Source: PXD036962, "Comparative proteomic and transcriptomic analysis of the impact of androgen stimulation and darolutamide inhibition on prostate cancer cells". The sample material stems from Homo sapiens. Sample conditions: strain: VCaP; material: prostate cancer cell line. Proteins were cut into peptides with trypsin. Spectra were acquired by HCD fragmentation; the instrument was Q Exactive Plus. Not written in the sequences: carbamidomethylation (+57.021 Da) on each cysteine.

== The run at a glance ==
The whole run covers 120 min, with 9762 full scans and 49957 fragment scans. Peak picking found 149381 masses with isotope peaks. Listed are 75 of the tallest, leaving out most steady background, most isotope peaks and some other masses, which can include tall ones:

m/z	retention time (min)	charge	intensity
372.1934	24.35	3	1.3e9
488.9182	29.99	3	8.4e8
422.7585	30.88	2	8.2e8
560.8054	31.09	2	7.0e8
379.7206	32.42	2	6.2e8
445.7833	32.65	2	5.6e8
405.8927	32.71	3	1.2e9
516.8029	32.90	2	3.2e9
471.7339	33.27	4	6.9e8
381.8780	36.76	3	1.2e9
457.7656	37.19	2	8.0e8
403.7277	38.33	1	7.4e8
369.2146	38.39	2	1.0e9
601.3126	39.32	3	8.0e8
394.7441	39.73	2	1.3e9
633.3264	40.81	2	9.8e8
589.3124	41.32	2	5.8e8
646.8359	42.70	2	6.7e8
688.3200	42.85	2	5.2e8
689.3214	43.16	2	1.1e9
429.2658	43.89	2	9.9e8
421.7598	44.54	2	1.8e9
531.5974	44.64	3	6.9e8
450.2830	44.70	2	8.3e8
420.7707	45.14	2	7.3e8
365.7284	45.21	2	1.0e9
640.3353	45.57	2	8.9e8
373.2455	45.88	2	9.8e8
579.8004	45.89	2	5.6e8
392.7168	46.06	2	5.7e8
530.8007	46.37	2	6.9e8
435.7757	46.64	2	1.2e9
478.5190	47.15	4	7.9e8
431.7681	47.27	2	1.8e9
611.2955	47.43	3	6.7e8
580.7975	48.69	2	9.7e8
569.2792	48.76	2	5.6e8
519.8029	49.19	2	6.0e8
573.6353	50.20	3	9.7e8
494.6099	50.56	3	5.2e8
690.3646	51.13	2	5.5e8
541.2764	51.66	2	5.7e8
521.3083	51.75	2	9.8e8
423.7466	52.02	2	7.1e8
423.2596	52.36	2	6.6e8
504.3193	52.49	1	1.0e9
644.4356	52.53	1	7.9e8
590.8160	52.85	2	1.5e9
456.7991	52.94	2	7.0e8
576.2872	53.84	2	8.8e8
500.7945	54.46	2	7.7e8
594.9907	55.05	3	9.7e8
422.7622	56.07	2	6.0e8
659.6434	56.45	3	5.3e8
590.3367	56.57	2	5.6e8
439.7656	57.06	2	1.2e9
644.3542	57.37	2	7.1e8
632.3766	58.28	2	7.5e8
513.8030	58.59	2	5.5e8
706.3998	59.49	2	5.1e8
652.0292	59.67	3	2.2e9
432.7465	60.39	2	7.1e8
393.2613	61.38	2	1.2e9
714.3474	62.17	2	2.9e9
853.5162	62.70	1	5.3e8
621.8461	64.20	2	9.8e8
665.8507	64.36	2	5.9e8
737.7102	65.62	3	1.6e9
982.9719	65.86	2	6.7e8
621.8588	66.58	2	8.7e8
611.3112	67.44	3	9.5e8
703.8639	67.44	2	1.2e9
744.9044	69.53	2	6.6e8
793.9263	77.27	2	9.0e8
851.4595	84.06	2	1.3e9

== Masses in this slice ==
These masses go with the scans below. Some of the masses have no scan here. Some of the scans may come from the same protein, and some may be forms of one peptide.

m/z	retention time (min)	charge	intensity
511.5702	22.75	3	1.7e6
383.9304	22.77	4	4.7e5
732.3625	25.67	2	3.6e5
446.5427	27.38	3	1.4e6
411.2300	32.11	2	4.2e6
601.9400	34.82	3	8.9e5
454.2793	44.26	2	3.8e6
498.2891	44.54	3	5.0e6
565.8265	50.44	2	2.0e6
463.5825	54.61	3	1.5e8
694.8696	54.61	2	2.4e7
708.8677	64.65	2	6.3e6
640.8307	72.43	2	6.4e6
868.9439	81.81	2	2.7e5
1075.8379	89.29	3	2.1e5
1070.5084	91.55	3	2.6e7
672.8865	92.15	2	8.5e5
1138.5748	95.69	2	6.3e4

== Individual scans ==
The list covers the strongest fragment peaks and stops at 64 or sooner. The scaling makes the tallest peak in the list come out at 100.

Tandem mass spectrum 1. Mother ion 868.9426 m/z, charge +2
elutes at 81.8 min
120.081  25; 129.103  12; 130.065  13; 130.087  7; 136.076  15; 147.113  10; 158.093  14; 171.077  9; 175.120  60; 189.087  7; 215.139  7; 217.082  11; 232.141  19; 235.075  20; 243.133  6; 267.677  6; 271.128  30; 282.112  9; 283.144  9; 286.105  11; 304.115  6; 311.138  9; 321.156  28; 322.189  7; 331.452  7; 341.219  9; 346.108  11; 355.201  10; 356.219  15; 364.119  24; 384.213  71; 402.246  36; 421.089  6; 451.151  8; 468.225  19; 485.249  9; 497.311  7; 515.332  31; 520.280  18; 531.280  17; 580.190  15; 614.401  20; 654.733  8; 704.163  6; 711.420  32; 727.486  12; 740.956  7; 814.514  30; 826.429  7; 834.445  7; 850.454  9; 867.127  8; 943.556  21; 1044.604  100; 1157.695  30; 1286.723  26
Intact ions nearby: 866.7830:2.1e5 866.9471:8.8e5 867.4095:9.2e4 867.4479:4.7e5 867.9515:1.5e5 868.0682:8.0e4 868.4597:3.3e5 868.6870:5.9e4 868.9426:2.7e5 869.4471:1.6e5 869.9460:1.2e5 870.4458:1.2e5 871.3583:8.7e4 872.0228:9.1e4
Identified fragments:
175.120  y1
232.141  y2
402.246  y4
515.332  y5
614.401  y6
727.486  y7
814.514  y8
943.556  y9
1044.604  y10
1157.695  y11
1286.723  y12
217.082  b2
304.115  b3
451.151  b4
580.190  b5
158.093  y1-NH3
286.105  b3-H2O
189.087  a2
215.139  IT internal
235.075  SM[Oxidation] internal
243.133  EI internal
341.219  LGLG internal
346.108  ESM[Oxidation]-H2O internal
364.119  ESM[Oxidation] internal
Match: SESM[Oxidation]EITESLVLGLGR
Certainty: 99%
Source protein: Protein furry homolog-like (FRYL, O94915)

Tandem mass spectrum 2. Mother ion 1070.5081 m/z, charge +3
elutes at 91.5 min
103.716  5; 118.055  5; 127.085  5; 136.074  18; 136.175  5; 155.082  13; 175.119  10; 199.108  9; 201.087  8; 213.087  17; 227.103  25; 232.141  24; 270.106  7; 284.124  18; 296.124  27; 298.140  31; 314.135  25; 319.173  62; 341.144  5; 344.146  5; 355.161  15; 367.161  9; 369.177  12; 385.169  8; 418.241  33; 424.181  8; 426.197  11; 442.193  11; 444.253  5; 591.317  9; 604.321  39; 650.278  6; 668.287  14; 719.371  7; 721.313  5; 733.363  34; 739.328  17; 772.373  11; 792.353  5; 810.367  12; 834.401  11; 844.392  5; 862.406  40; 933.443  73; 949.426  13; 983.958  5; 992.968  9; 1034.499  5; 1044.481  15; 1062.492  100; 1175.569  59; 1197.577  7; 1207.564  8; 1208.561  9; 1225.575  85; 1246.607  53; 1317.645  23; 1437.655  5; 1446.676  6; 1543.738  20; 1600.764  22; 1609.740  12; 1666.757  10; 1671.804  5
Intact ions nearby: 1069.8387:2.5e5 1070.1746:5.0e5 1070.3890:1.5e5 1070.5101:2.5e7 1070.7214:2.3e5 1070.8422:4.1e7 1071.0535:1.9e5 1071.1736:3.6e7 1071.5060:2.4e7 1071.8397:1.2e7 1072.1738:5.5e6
Identified fragments:
175.119  y1
232.141  y2
319.173  y3
418.241  y4
604.321  y5
733.363  y6
862.406  y7
933.443  y8
1175.569  y10
1246.607  y11
1317.645  y12
1446.676  y13
1543.738  y14
772.373  y14²⁺
1600.764  y15
1671.804  y16
992.968  y19²⁺
591.317  b5
719.371  b6
834.401  b7
949.426  b8
1225.575  b10
1437.655  b12
1609.740  b14
1666.757  b15
844.392  y7-H2O
983.958  y19-H2O²⁺
199.108  b2-NH3
314.135  b3-NH3
1207.564  b10-H2O
1197.577  a10
127.085  GP-CO internal
155.082  GP internal
201.087  EA internal
213.087  PD internal
227.103  PE internal
284.124  GPE internal
298.140  PEA internal
344.146  DDL internal
355.161  AGPE internal
369.177  PEAA internal
385.169  PDTA internal
442.193  PDTAG internal
136.074  immonium Y
1208.561  b10-H2O iso1
Match: KSDLFQDDLYPDTAGPEAALEAEEWVSGR
Certainty: 99%
Source protein: Coronin-1B (CORO1B, Q9BR76)

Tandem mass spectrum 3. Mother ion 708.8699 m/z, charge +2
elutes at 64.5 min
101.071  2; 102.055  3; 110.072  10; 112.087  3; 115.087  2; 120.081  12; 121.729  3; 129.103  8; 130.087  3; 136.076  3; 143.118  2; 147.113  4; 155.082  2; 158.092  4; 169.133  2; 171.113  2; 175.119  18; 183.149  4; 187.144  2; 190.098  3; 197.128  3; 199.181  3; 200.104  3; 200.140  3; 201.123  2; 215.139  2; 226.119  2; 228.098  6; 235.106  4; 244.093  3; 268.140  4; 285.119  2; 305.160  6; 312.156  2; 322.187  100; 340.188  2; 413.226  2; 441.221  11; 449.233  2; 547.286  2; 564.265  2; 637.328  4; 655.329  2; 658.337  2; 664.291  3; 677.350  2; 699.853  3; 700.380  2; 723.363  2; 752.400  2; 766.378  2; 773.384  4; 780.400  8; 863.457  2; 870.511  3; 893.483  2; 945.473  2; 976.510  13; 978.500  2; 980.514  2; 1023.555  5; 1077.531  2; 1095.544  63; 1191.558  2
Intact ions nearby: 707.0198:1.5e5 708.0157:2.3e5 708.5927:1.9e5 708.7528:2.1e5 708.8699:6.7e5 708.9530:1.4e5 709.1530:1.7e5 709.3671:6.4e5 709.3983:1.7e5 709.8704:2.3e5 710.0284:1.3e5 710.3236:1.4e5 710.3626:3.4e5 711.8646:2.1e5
Identified fragments:
175.119  y1
322.187  y2
637.328  y5
766.378  y6
976.510  y8
228.098  b3
285.119  b4
441.221  b5
780.400  b8
893.483  b9
980.514  b10
1095.544  b11
158.092  y1-NH3
305.160  y2-NH3
1077.531  b11-H2O
200.104  a3
413.226  a5
752.400  a8
699.853  p-H2O²⁺
201.123  LS internal
340.188  PLE internal
655.329  PLELSD internal
102.055  immonium E
112.087  immonium R-NH3
120.081  immonium F
Match: [Formyl]-GAAGRPLELSDFR
Certainty: 80%
Source protein: Lamina-associated polypeptide 2, isoforms beta/gamma (TMPO, P42167), if the peptide is right

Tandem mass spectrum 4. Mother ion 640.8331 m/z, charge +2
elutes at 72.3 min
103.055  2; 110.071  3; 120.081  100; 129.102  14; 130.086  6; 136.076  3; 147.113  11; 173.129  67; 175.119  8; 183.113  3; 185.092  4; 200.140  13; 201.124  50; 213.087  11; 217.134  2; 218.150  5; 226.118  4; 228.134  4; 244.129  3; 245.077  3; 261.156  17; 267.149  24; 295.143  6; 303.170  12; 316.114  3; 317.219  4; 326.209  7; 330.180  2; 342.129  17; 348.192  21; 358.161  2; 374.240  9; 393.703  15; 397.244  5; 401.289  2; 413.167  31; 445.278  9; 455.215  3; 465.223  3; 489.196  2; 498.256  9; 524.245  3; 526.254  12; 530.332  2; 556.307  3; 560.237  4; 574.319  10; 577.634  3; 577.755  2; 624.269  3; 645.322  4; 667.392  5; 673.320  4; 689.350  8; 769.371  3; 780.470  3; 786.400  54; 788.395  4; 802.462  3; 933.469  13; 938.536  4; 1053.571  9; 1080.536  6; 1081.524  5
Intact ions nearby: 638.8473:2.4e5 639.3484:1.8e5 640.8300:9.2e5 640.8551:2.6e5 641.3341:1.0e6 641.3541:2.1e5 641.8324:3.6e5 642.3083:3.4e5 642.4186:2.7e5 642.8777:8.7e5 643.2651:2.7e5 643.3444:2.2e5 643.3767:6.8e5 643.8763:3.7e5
Identified fragments:
147.113  y1
261.156  y2
374.240  y3
445.278  y4
574.319  y5
689.350  y6
786.400  y7
393.703  y7²⁺
933.469  y8
1080.536  y9
201.124  b2
348.192  b3
129.102  y1-H2O
130.086  y1-NH3
244.129  y2-NH3
556.307  y5-H2O
769.371  y7-NH3
183.113  b2-H2O
330.180  b3-H2O
173.129  a2
185.092  PD-CO internal
200.140  IN-CO internal
213.087  PD internal
228.134  IN internal
245.077  DE internal
267.149  FF-CO internal
295.143  FF internal
316.114  DEA internal
342.129  PDE internal
413.167  PDEA internal
489.196  FPDE internal
526.254  PDEAI internal
120.081  immonium F
Match: SLFFPDEAINK
Certainty: 99%
Source protein: Glutamate--cysteine ligase catalytic subunit (GCLC, P48506)

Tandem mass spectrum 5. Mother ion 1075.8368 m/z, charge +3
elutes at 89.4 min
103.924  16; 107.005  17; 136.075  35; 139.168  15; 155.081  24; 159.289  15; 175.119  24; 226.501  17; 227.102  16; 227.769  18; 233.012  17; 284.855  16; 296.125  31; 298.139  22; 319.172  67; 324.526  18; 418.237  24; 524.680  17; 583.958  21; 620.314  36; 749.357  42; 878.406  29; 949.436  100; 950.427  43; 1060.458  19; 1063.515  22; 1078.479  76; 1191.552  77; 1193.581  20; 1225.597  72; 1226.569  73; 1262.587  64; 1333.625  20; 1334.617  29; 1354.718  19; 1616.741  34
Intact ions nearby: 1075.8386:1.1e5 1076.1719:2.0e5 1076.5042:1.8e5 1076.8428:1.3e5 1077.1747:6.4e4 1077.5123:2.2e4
Identified fragments:
175.119  y1
319.172  y3
418.237  y4
620.314  y5
749.357  y6
878.406  y7
1078.479  y9
1191.552  y10
1262.587  y11
1333.625  y12
1616.741  y15
949.436  b8
1225.597  b10
1060.458  y9-H2O
155.081  GP internal
227.102  PE internal
298.139  PEA internal
136.075  immonium Y
1334.617  y12 iso1
Match: KSDLFQDDLYPDTAGPEAALEAEEW[Oxidation]VSGR
Certainty: 40%
Source protein: Coronin-1B (CORO1B, Q9BR76), if the peptide is right

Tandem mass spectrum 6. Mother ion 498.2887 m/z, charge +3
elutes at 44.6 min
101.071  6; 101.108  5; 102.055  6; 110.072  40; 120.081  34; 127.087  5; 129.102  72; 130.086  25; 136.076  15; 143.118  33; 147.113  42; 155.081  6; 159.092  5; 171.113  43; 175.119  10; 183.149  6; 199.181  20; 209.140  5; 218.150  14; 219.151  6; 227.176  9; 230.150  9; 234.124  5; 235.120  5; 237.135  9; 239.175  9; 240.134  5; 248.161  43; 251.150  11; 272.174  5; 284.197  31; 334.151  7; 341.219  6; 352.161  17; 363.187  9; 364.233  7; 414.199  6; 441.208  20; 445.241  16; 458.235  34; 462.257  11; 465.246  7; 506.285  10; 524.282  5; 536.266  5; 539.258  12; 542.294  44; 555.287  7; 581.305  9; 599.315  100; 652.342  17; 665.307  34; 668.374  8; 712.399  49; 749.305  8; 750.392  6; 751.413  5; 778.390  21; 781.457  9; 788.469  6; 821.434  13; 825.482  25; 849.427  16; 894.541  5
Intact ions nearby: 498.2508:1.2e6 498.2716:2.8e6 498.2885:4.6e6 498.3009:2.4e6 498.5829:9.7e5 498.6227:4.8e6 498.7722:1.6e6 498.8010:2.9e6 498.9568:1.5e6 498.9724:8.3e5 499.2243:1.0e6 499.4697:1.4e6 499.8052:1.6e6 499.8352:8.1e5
Identified fragments:
147.113  y1
248.161  y2
363.187  y3
462.257  y4
599.315  y5
712.399  y6
825.482  y7
458.235  b4
555.287  b5
668.374  b6
781.457  b7
894.541  b8
129.102  y1-H2O
130.086  y1-NH3
230.150  y2-H2O
581.305  y5-H2O
240.134  b2-NH3
120.081  b2-H2O²⁺
441.208  b4-NH3
101.108  a1
199.181  LL-CO internal
209.140  HV-CO internal
227.176  LL internal
237.135  HV internal
251.150  IH internal
352.161  HVD internal
364.233  LIH internal
465.246  IHVD internal
101.071  immonium Q
110.072  immonium H
Match: KQSNPLLIHVDTK
Certainty: 99%
Source protein: Prolyl endopeptidase (PREP, P48147)
Apparently also in the isolation window: RFTMELAK, 2+, precursor 498.27. Ions: y2 218.150, b4 536.266, b5 665.307, b6 778.390, b7 849.427

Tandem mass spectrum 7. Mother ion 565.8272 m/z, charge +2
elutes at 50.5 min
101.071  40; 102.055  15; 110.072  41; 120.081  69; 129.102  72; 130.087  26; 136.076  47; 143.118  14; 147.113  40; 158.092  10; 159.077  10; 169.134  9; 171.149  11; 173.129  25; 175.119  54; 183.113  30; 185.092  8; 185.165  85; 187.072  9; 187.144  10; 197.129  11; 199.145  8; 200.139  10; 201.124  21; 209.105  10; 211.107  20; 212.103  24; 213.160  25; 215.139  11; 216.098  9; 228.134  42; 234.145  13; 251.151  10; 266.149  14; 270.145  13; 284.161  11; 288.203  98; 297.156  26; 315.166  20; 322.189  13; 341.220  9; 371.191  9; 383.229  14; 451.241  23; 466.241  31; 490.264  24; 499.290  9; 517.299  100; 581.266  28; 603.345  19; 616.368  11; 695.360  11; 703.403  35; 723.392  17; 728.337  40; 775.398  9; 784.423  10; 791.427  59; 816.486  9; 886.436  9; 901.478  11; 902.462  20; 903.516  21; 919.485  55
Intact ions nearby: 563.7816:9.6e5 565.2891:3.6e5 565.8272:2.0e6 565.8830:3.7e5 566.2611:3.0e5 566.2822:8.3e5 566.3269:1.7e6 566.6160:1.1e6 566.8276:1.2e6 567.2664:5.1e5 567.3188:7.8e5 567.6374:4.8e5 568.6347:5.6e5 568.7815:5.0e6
Identified fragments:
147.113  y1
234.145  y2
517.299  y5
616.368  y6
703.403  y7
816.486  y8
903.516  y9
228.134  b2
315.166  b3
129.102  y1-H2O
130.087  y1-NH3
499.290  y5-H2O
211.107  b2-NH3
297.156  b3-H2O
200.139  a2
266.149  SVP-H2O internal
284.161  SVP internal
371.191  SVPS internal
383.229  VPSV internal
Match: LNSLSVPSVSK
Certainty: 99%
Source protein: Guided entry of tail-anchored proteins factor CAMLG (CAMLG, P49069)

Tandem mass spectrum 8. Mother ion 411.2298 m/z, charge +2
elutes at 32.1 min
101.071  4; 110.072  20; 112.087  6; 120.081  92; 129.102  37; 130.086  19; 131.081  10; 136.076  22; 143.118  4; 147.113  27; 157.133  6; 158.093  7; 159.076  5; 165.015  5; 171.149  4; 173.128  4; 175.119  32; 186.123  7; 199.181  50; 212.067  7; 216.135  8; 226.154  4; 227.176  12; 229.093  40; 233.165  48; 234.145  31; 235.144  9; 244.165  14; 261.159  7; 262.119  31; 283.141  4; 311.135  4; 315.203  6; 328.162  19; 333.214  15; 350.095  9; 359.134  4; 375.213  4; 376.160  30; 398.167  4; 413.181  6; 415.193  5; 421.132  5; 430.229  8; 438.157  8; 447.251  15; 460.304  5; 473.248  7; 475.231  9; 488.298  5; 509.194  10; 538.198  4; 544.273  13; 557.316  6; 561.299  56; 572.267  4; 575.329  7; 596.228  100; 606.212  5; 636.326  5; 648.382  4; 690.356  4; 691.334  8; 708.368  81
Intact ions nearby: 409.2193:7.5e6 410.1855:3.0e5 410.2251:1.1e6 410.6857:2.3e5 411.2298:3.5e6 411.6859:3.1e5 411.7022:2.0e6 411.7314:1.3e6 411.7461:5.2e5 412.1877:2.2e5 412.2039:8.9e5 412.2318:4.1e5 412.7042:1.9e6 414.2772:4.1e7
Identified fragments:
147.113  y1
234.145  y2
333.214  y3
561.299  y5
708.368  y6
261.159  b2
129.102  y1-H2O
130.086  y1-NH3
216.135  y2-H2O
315.203  y3-H2O
430.229  y4-NH3
544.273  y5-NH3
690.356  y6-H2O
691.334  y6-NH3
233.165  a2
229.093  NN internal
262.119  FN internal
328.162  NNV internal
376.160  FNN internal
415.193  NNVS internal
475.231  FNNV internal
120.081  immonium F
Match: IFNNVSK
Certainty: 99%
Source protein: Protein furry homolog-like (FRYL, O94915)

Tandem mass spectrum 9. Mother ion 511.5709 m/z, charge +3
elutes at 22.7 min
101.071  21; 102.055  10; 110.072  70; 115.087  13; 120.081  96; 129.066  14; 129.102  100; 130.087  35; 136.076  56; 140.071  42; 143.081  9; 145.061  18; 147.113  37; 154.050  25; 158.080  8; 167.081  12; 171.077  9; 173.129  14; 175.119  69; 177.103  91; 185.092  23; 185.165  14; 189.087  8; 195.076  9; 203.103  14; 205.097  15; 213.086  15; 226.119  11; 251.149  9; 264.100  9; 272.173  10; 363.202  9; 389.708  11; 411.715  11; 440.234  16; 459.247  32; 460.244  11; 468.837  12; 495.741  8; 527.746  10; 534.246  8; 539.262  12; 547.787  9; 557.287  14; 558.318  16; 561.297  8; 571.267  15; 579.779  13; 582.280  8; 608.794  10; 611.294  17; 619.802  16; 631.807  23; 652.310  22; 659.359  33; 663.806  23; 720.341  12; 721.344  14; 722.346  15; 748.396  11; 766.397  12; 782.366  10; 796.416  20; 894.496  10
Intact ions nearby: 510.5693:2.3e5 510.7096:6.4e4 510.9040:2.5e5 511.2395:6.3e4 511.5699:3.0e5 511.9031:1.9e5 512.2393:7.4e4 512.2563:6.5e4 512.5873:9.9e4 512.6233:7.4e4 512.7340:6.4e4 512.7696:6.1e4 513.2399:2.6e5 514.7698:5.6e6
Identified fragments:
175.119  y1
459.247  y3
558.318  y4
659.359  y5
796.416  y6
579.779  y9²⁺
389.708  y6-H2O²⁺
571.267  y9-NH3²⁺
213.086  b2-H2O
102.055  a1
203.103  a2
110.072  immonium H
120.081  immonium F
Match: ETSGNTM[Oxidation]HTVFHR
Certainty: 99%
Source protein: Gametogenetin-binding protein 2 (GGNBP2, Q9H3C7)

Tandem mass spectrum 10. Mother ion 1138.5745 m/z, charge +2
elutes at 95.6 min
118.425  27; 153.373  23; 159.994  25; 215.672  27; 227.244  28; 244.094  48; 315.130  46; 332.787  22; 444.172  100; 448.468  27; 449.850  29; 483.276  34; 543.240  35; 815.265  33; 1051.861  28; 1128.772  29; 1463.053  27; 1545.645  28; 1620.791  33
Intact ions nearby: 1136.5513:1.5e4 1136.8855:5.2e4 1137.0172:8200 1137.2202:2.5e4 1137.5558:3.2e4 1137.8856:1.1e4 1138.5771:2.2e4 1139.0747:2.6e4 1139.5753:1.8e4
Identified fragments:
244.094  b2
315.130  b3
444.172  b4
543.240  b5
Match: NEAEVINM[Oxidation]SEELAQLESILK
Certainty: 90%
Source protein: Protein furry homolog-like (FRYL, O94915)

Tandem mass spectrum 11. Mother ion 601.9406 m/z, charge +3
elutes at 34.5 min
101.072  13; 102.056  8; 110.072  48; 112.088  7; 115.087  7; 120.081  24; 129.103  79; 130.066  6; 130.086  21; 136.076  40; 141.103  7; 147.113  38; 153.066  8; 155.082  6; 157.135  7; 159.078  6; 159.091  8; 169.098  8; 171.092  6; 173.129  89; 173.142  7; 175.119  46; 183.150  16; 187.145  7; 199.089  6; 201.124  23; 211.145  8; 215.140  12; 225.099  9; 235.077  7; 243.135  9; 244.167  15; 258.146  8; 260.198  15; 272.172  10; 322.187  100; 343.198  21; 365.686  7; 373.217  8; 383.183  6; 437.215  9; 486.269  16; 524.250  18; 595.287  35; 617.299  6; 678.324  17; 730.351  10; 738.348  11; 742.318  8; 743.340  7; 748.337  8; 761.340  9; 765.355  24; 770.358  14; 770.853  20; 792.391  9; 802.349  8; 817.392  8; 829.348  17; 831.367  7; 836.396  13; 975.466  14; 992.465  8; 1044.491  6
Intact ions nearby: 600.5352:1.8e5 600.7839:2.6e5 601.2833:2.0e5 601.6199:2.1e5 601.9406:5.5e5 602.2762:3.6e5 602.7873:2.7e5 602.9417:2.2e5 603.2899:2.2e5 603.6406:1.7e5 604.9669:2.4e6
Identified fragments:
175.119  y1
322.187  y2
437.215  y3
524.250  y4
595.287  y5
742.318  y6
829.348  y7
802.349  y14²⁺
201.124  b2
486.269  b4
730.351  b6
365.686  b6²⁺
817.392  b7
975.466  b9
678.324  y6-CH4SO
765.355  y7-CH4SO
836.396  y8-CH4SO
1044.491  b10-H2O
173.129  a2
159.078  SA internal
215.140  LE-CO internal
235.077  M[Oxidation]S internal
243.135  LE internal
102.056  immonium E
112.088  immonium R-NH3
120.081  immonium F
Match: SLERPM[Oxidation]SSASM[Oxidation]ASDFR
Certainty: 99%
Source protein: Isoform 9 of Sorbin and SH3 domain-containing protein 2 (SORBS2, O94875-9) (or a close relative)

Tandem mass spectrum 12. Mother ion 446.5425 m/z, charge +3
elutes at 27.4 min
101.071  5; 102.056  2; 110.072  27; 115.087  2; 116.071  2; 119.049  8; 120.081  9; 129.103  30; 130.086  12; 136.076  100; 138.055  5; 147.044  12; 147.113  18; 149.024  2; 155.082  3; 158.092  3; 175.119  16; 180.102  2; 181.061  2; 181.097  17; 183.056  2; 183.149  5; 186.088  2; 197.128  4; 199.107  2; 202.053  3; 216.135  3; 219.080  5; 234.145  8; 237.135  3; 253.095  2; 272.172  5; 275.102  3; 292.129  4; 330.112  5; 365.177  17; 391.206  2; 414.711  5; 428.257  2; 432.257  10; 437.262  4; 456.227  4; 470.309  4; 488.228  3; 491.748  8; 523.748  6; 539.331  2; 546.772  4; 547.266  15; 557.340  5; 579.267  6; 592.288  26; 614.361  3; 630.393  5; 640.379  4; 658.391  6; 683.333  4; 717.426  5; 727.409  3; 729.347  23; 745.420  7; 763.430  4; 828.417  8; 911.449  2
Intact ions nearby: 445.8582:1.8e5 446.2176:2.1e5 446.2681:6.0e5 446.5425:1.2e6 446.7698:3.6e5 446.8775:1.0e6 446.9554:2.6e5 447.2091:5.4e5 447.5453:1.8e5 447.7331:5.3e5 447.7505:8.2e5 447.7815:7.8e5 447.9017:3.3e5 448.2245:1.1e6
Identified fragments:
175.119  y1
432.257  y4
592.288  y5
729.347  y6
365.177  y6²⁺
828.417  y7
414.711  y7²⁺
488.228  y8²⁺
523.748  y9²⁺
292.129  b2
158.092  y1-NH3
911.449  y8-CH4SO
456.227  y8-CH4SO²⁺
491.748  y9-CH4SO²⁺
579.267  y10-NH3²⁺
275.102  b2-NH3
219.080  AM[Oxidation] internal
237.135  VH internal
101.071  immonium Q
110.072  immonium H
136.076  immonium Y
Match: YQAM[Oxidation]VHCGSIR
Certainty: 99%
Source protein: GTP-binding protein 1 (GTPBP1, O00178)

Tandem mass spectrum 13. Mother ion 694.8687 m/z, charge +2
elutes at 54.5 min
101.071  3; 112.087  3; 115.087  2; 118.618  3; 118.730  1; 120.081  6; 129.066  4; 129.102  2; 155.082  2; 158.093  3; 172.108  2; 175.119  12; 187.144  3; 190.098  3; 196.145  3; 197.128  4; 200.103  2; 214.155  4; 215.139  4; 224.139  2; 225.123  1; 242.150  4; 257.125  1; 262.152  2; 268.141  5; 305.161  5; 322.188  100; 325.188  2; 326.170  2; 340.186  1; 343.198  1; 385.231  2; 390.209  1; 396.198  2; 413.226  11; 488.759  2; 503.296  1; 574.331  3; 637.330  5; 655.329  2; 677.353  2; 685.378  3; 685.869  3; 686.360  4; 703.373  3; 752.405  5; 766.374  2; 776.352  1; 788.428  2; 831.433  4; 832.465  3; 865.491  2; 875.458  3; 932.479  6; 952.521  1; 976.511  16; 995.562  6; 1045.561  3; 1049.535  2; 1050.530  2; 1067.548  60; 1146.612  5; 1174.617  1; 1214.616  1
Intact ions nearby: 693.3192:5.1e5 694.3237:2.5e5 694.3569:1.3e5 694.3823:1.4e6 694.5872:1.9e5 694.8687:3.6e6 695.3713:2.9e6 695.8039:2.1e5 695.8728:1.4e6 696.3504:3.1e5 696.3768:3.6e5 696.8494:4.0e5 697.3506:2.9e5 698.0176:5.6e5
Identified fragments:
175.119  y1
322.188  y2
637.330  y5
766.374  y6
976.511  y8
488.759  y8²⁺
129.066  b2
200.103  b3
257.125  b4
413.226  b5
752.405  b8
865.491  b9
952.521  b10
1067.548  b11
1214.616  b12
158.093  y1-NH3
305.161  y2-NH3
396.198  b5-NH3
1049.535  b11-H2O
1050.530  b11-NH3
101.071  a2
172.108  a3
385.231  a5
685.869  p-H2O²⁺
686.360  p-NH3²⁺
340.186  PLE internal
655.329  PLELSD internal
112.087  immonium R-NH3
120.081  immonium F
Match: GAAGRPLELSDFR
Certainty: 99%
Source protein: Lamina-associated polypeptide 2, isoforms beta/gamma (TMPO, P42167)
Apparently also in the isolation window: QLTLTQEALQSR, 2+, precursor 694.38. Ions: b2 242.150, y2 262.152, b3 343.198, y3 390.209, y4 503.296, y5 574.331, y6 703.373, y7 831.433, y8 932.479, y9 1045.561, y10 1146.612

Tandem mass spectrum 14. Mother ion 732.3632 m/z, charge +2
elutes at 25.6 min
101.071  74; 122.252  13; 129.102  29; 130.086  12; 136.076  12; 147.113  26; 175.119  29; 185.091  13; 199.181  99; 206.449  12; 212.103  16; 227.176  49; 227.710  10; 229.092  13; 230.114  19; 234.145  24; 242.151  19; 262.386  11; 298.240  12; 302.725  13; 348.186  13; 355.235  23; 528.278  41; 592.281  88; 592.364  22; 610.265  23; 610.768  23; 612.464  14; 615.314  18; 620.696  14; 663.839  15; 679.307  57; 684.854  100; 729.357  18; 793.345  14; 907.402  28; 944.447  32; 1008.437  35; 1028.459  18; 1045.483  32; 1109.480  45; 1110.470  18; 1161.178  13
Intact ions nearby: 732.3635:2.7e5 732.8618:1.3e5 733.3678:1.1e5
Identified fragments:
147.113  y1
234.145  y2
348.186  y3
592.281  y5
679.307  y6
793.345  y7
907.402  y8
1008.437  y9
1109.480  y10
227.176  b2
355.235  b3
129.102  y1-H2O
130.086  y1-NH3
528.278  y5-CH4SO
729.357  y7-CH4SO
944.447  y9-CH4SO
610.265  y11-H2O²⁺
610.768  y11-NH3²⁺
199.181  a2
185.091  SP internal
212.103  QT-H2O internal
229.092  NN internal
230.114  QT internal
242.151  LQ internal
101.071  immonium Q
Match: LLQTTNNSPM[Oxidation]NSK
Certainty: 98%
Source protein: GTP-binding protein 1 (GTPBP1, O00178)

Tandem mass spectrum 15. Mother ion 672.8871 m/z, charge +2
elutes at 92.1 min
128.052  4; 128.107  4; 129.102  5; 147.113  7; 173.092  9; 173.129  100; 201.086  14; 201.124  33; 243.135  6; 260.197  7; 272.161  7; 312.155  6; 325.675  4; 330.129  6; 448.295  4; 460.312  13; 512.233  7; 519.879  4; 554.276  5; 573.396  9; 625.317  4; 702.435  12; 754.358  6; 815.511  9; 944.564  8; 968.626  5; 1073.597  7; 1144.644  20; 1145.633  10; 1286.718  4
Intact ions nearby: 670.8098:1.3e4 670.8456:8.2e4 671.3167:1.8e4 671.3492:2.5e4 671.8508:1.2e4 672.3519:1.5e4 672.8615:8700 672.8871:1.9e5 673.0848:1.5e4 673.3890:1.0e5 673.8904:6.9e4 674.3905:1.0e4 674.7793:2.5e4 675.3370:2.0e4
Identified fragments:
147.113  y1
260.197  y2
460.312  y4
573.396  y5
702.435  y6
815.511  y7
944.564  y8
1073.597  y9
1144.644  y10
201.124  b2
272.161  b3
129.102  y1-H2O
512.233  b5-H2O
625.317  b6-H2O
754.358  b7-H2O
173.129  a2
173.092  AE-CO internal
201.086  AE internal
243.135  EL internal
330.129  AEE internal
Match: SIAEELELSILK
Certainty: 99%
Source protein: Alpha-catulin (CTNNAL1, Q9UBT7)

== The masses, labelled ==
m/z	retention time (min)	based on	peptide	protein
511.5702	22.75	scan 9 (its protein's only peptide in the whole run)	ETSGNTM[Oxidation]HTVFHR	GGNBP2 (rests on one peptide)
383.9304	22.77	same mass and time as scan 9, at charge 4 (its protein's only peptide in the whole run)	ETSGNTM[Oxidation]HTVFHR	GGNBP2 (rests on one peptide)
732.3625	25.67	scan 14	LLQTTNNSPM[Oxidation]NSK	GTPBP1
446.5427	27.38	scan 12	YQAM[Oxidation]VHCGSIR	GTPBP1
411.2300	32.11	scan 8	IFNNVSK	FRYL
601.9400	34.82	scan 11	SLERPM[Oxidation]SSASM[Oxidation]ASDFR	SORBS2 (or a close relative)
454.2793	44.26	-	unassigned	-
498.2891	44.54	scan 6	KQSNPLLIHVDTK	PREP
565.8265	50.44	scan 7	LNSLSVPSVSK	CAMLG
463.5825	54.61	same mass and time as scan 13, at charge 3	GAAGRPLELSDFR	TMPO
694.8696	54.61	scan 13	GAAGRPLELSDFR	TMPO
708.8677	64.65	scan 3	[Formyl]-GAAGRPLELSDFR (uncertain)	TMPO, if the peptide is right
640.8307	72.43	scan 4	SLFFPDEAINK	GCLC
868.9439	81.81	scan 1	SESM[Oxidation]EITESLVLGLGR	FRYL
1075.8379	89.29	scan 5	KSDLFQDDLYPDTAGPEAALEAEEW[Oxidation]VSGR (only a guess)	CORO1B, if the peptide is right
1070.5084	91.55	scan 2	KSDLFQDDLYPDTAGPEAALEAEEWVSGR	CORO1B
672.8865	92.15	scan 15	SIAEELELSILK	CTNNAL1
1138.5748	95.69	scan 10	NEAEVINM[Oxidation]SEELAQLESILK	FRYL

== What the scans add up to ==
- Scans 1, 8 and 10: 3 peptides of Protein furry homolog-like (FRYL, O94915). These scans cover residues 927-942, 2280-2286 and 2861-2880 of its 3013 residues.
- Scans 12 and 14: 2 peptides of GTP-binding protein 1 (GTPBP1, O00178). These scans cover residues 509-519 and 573-585 of its 669 residues.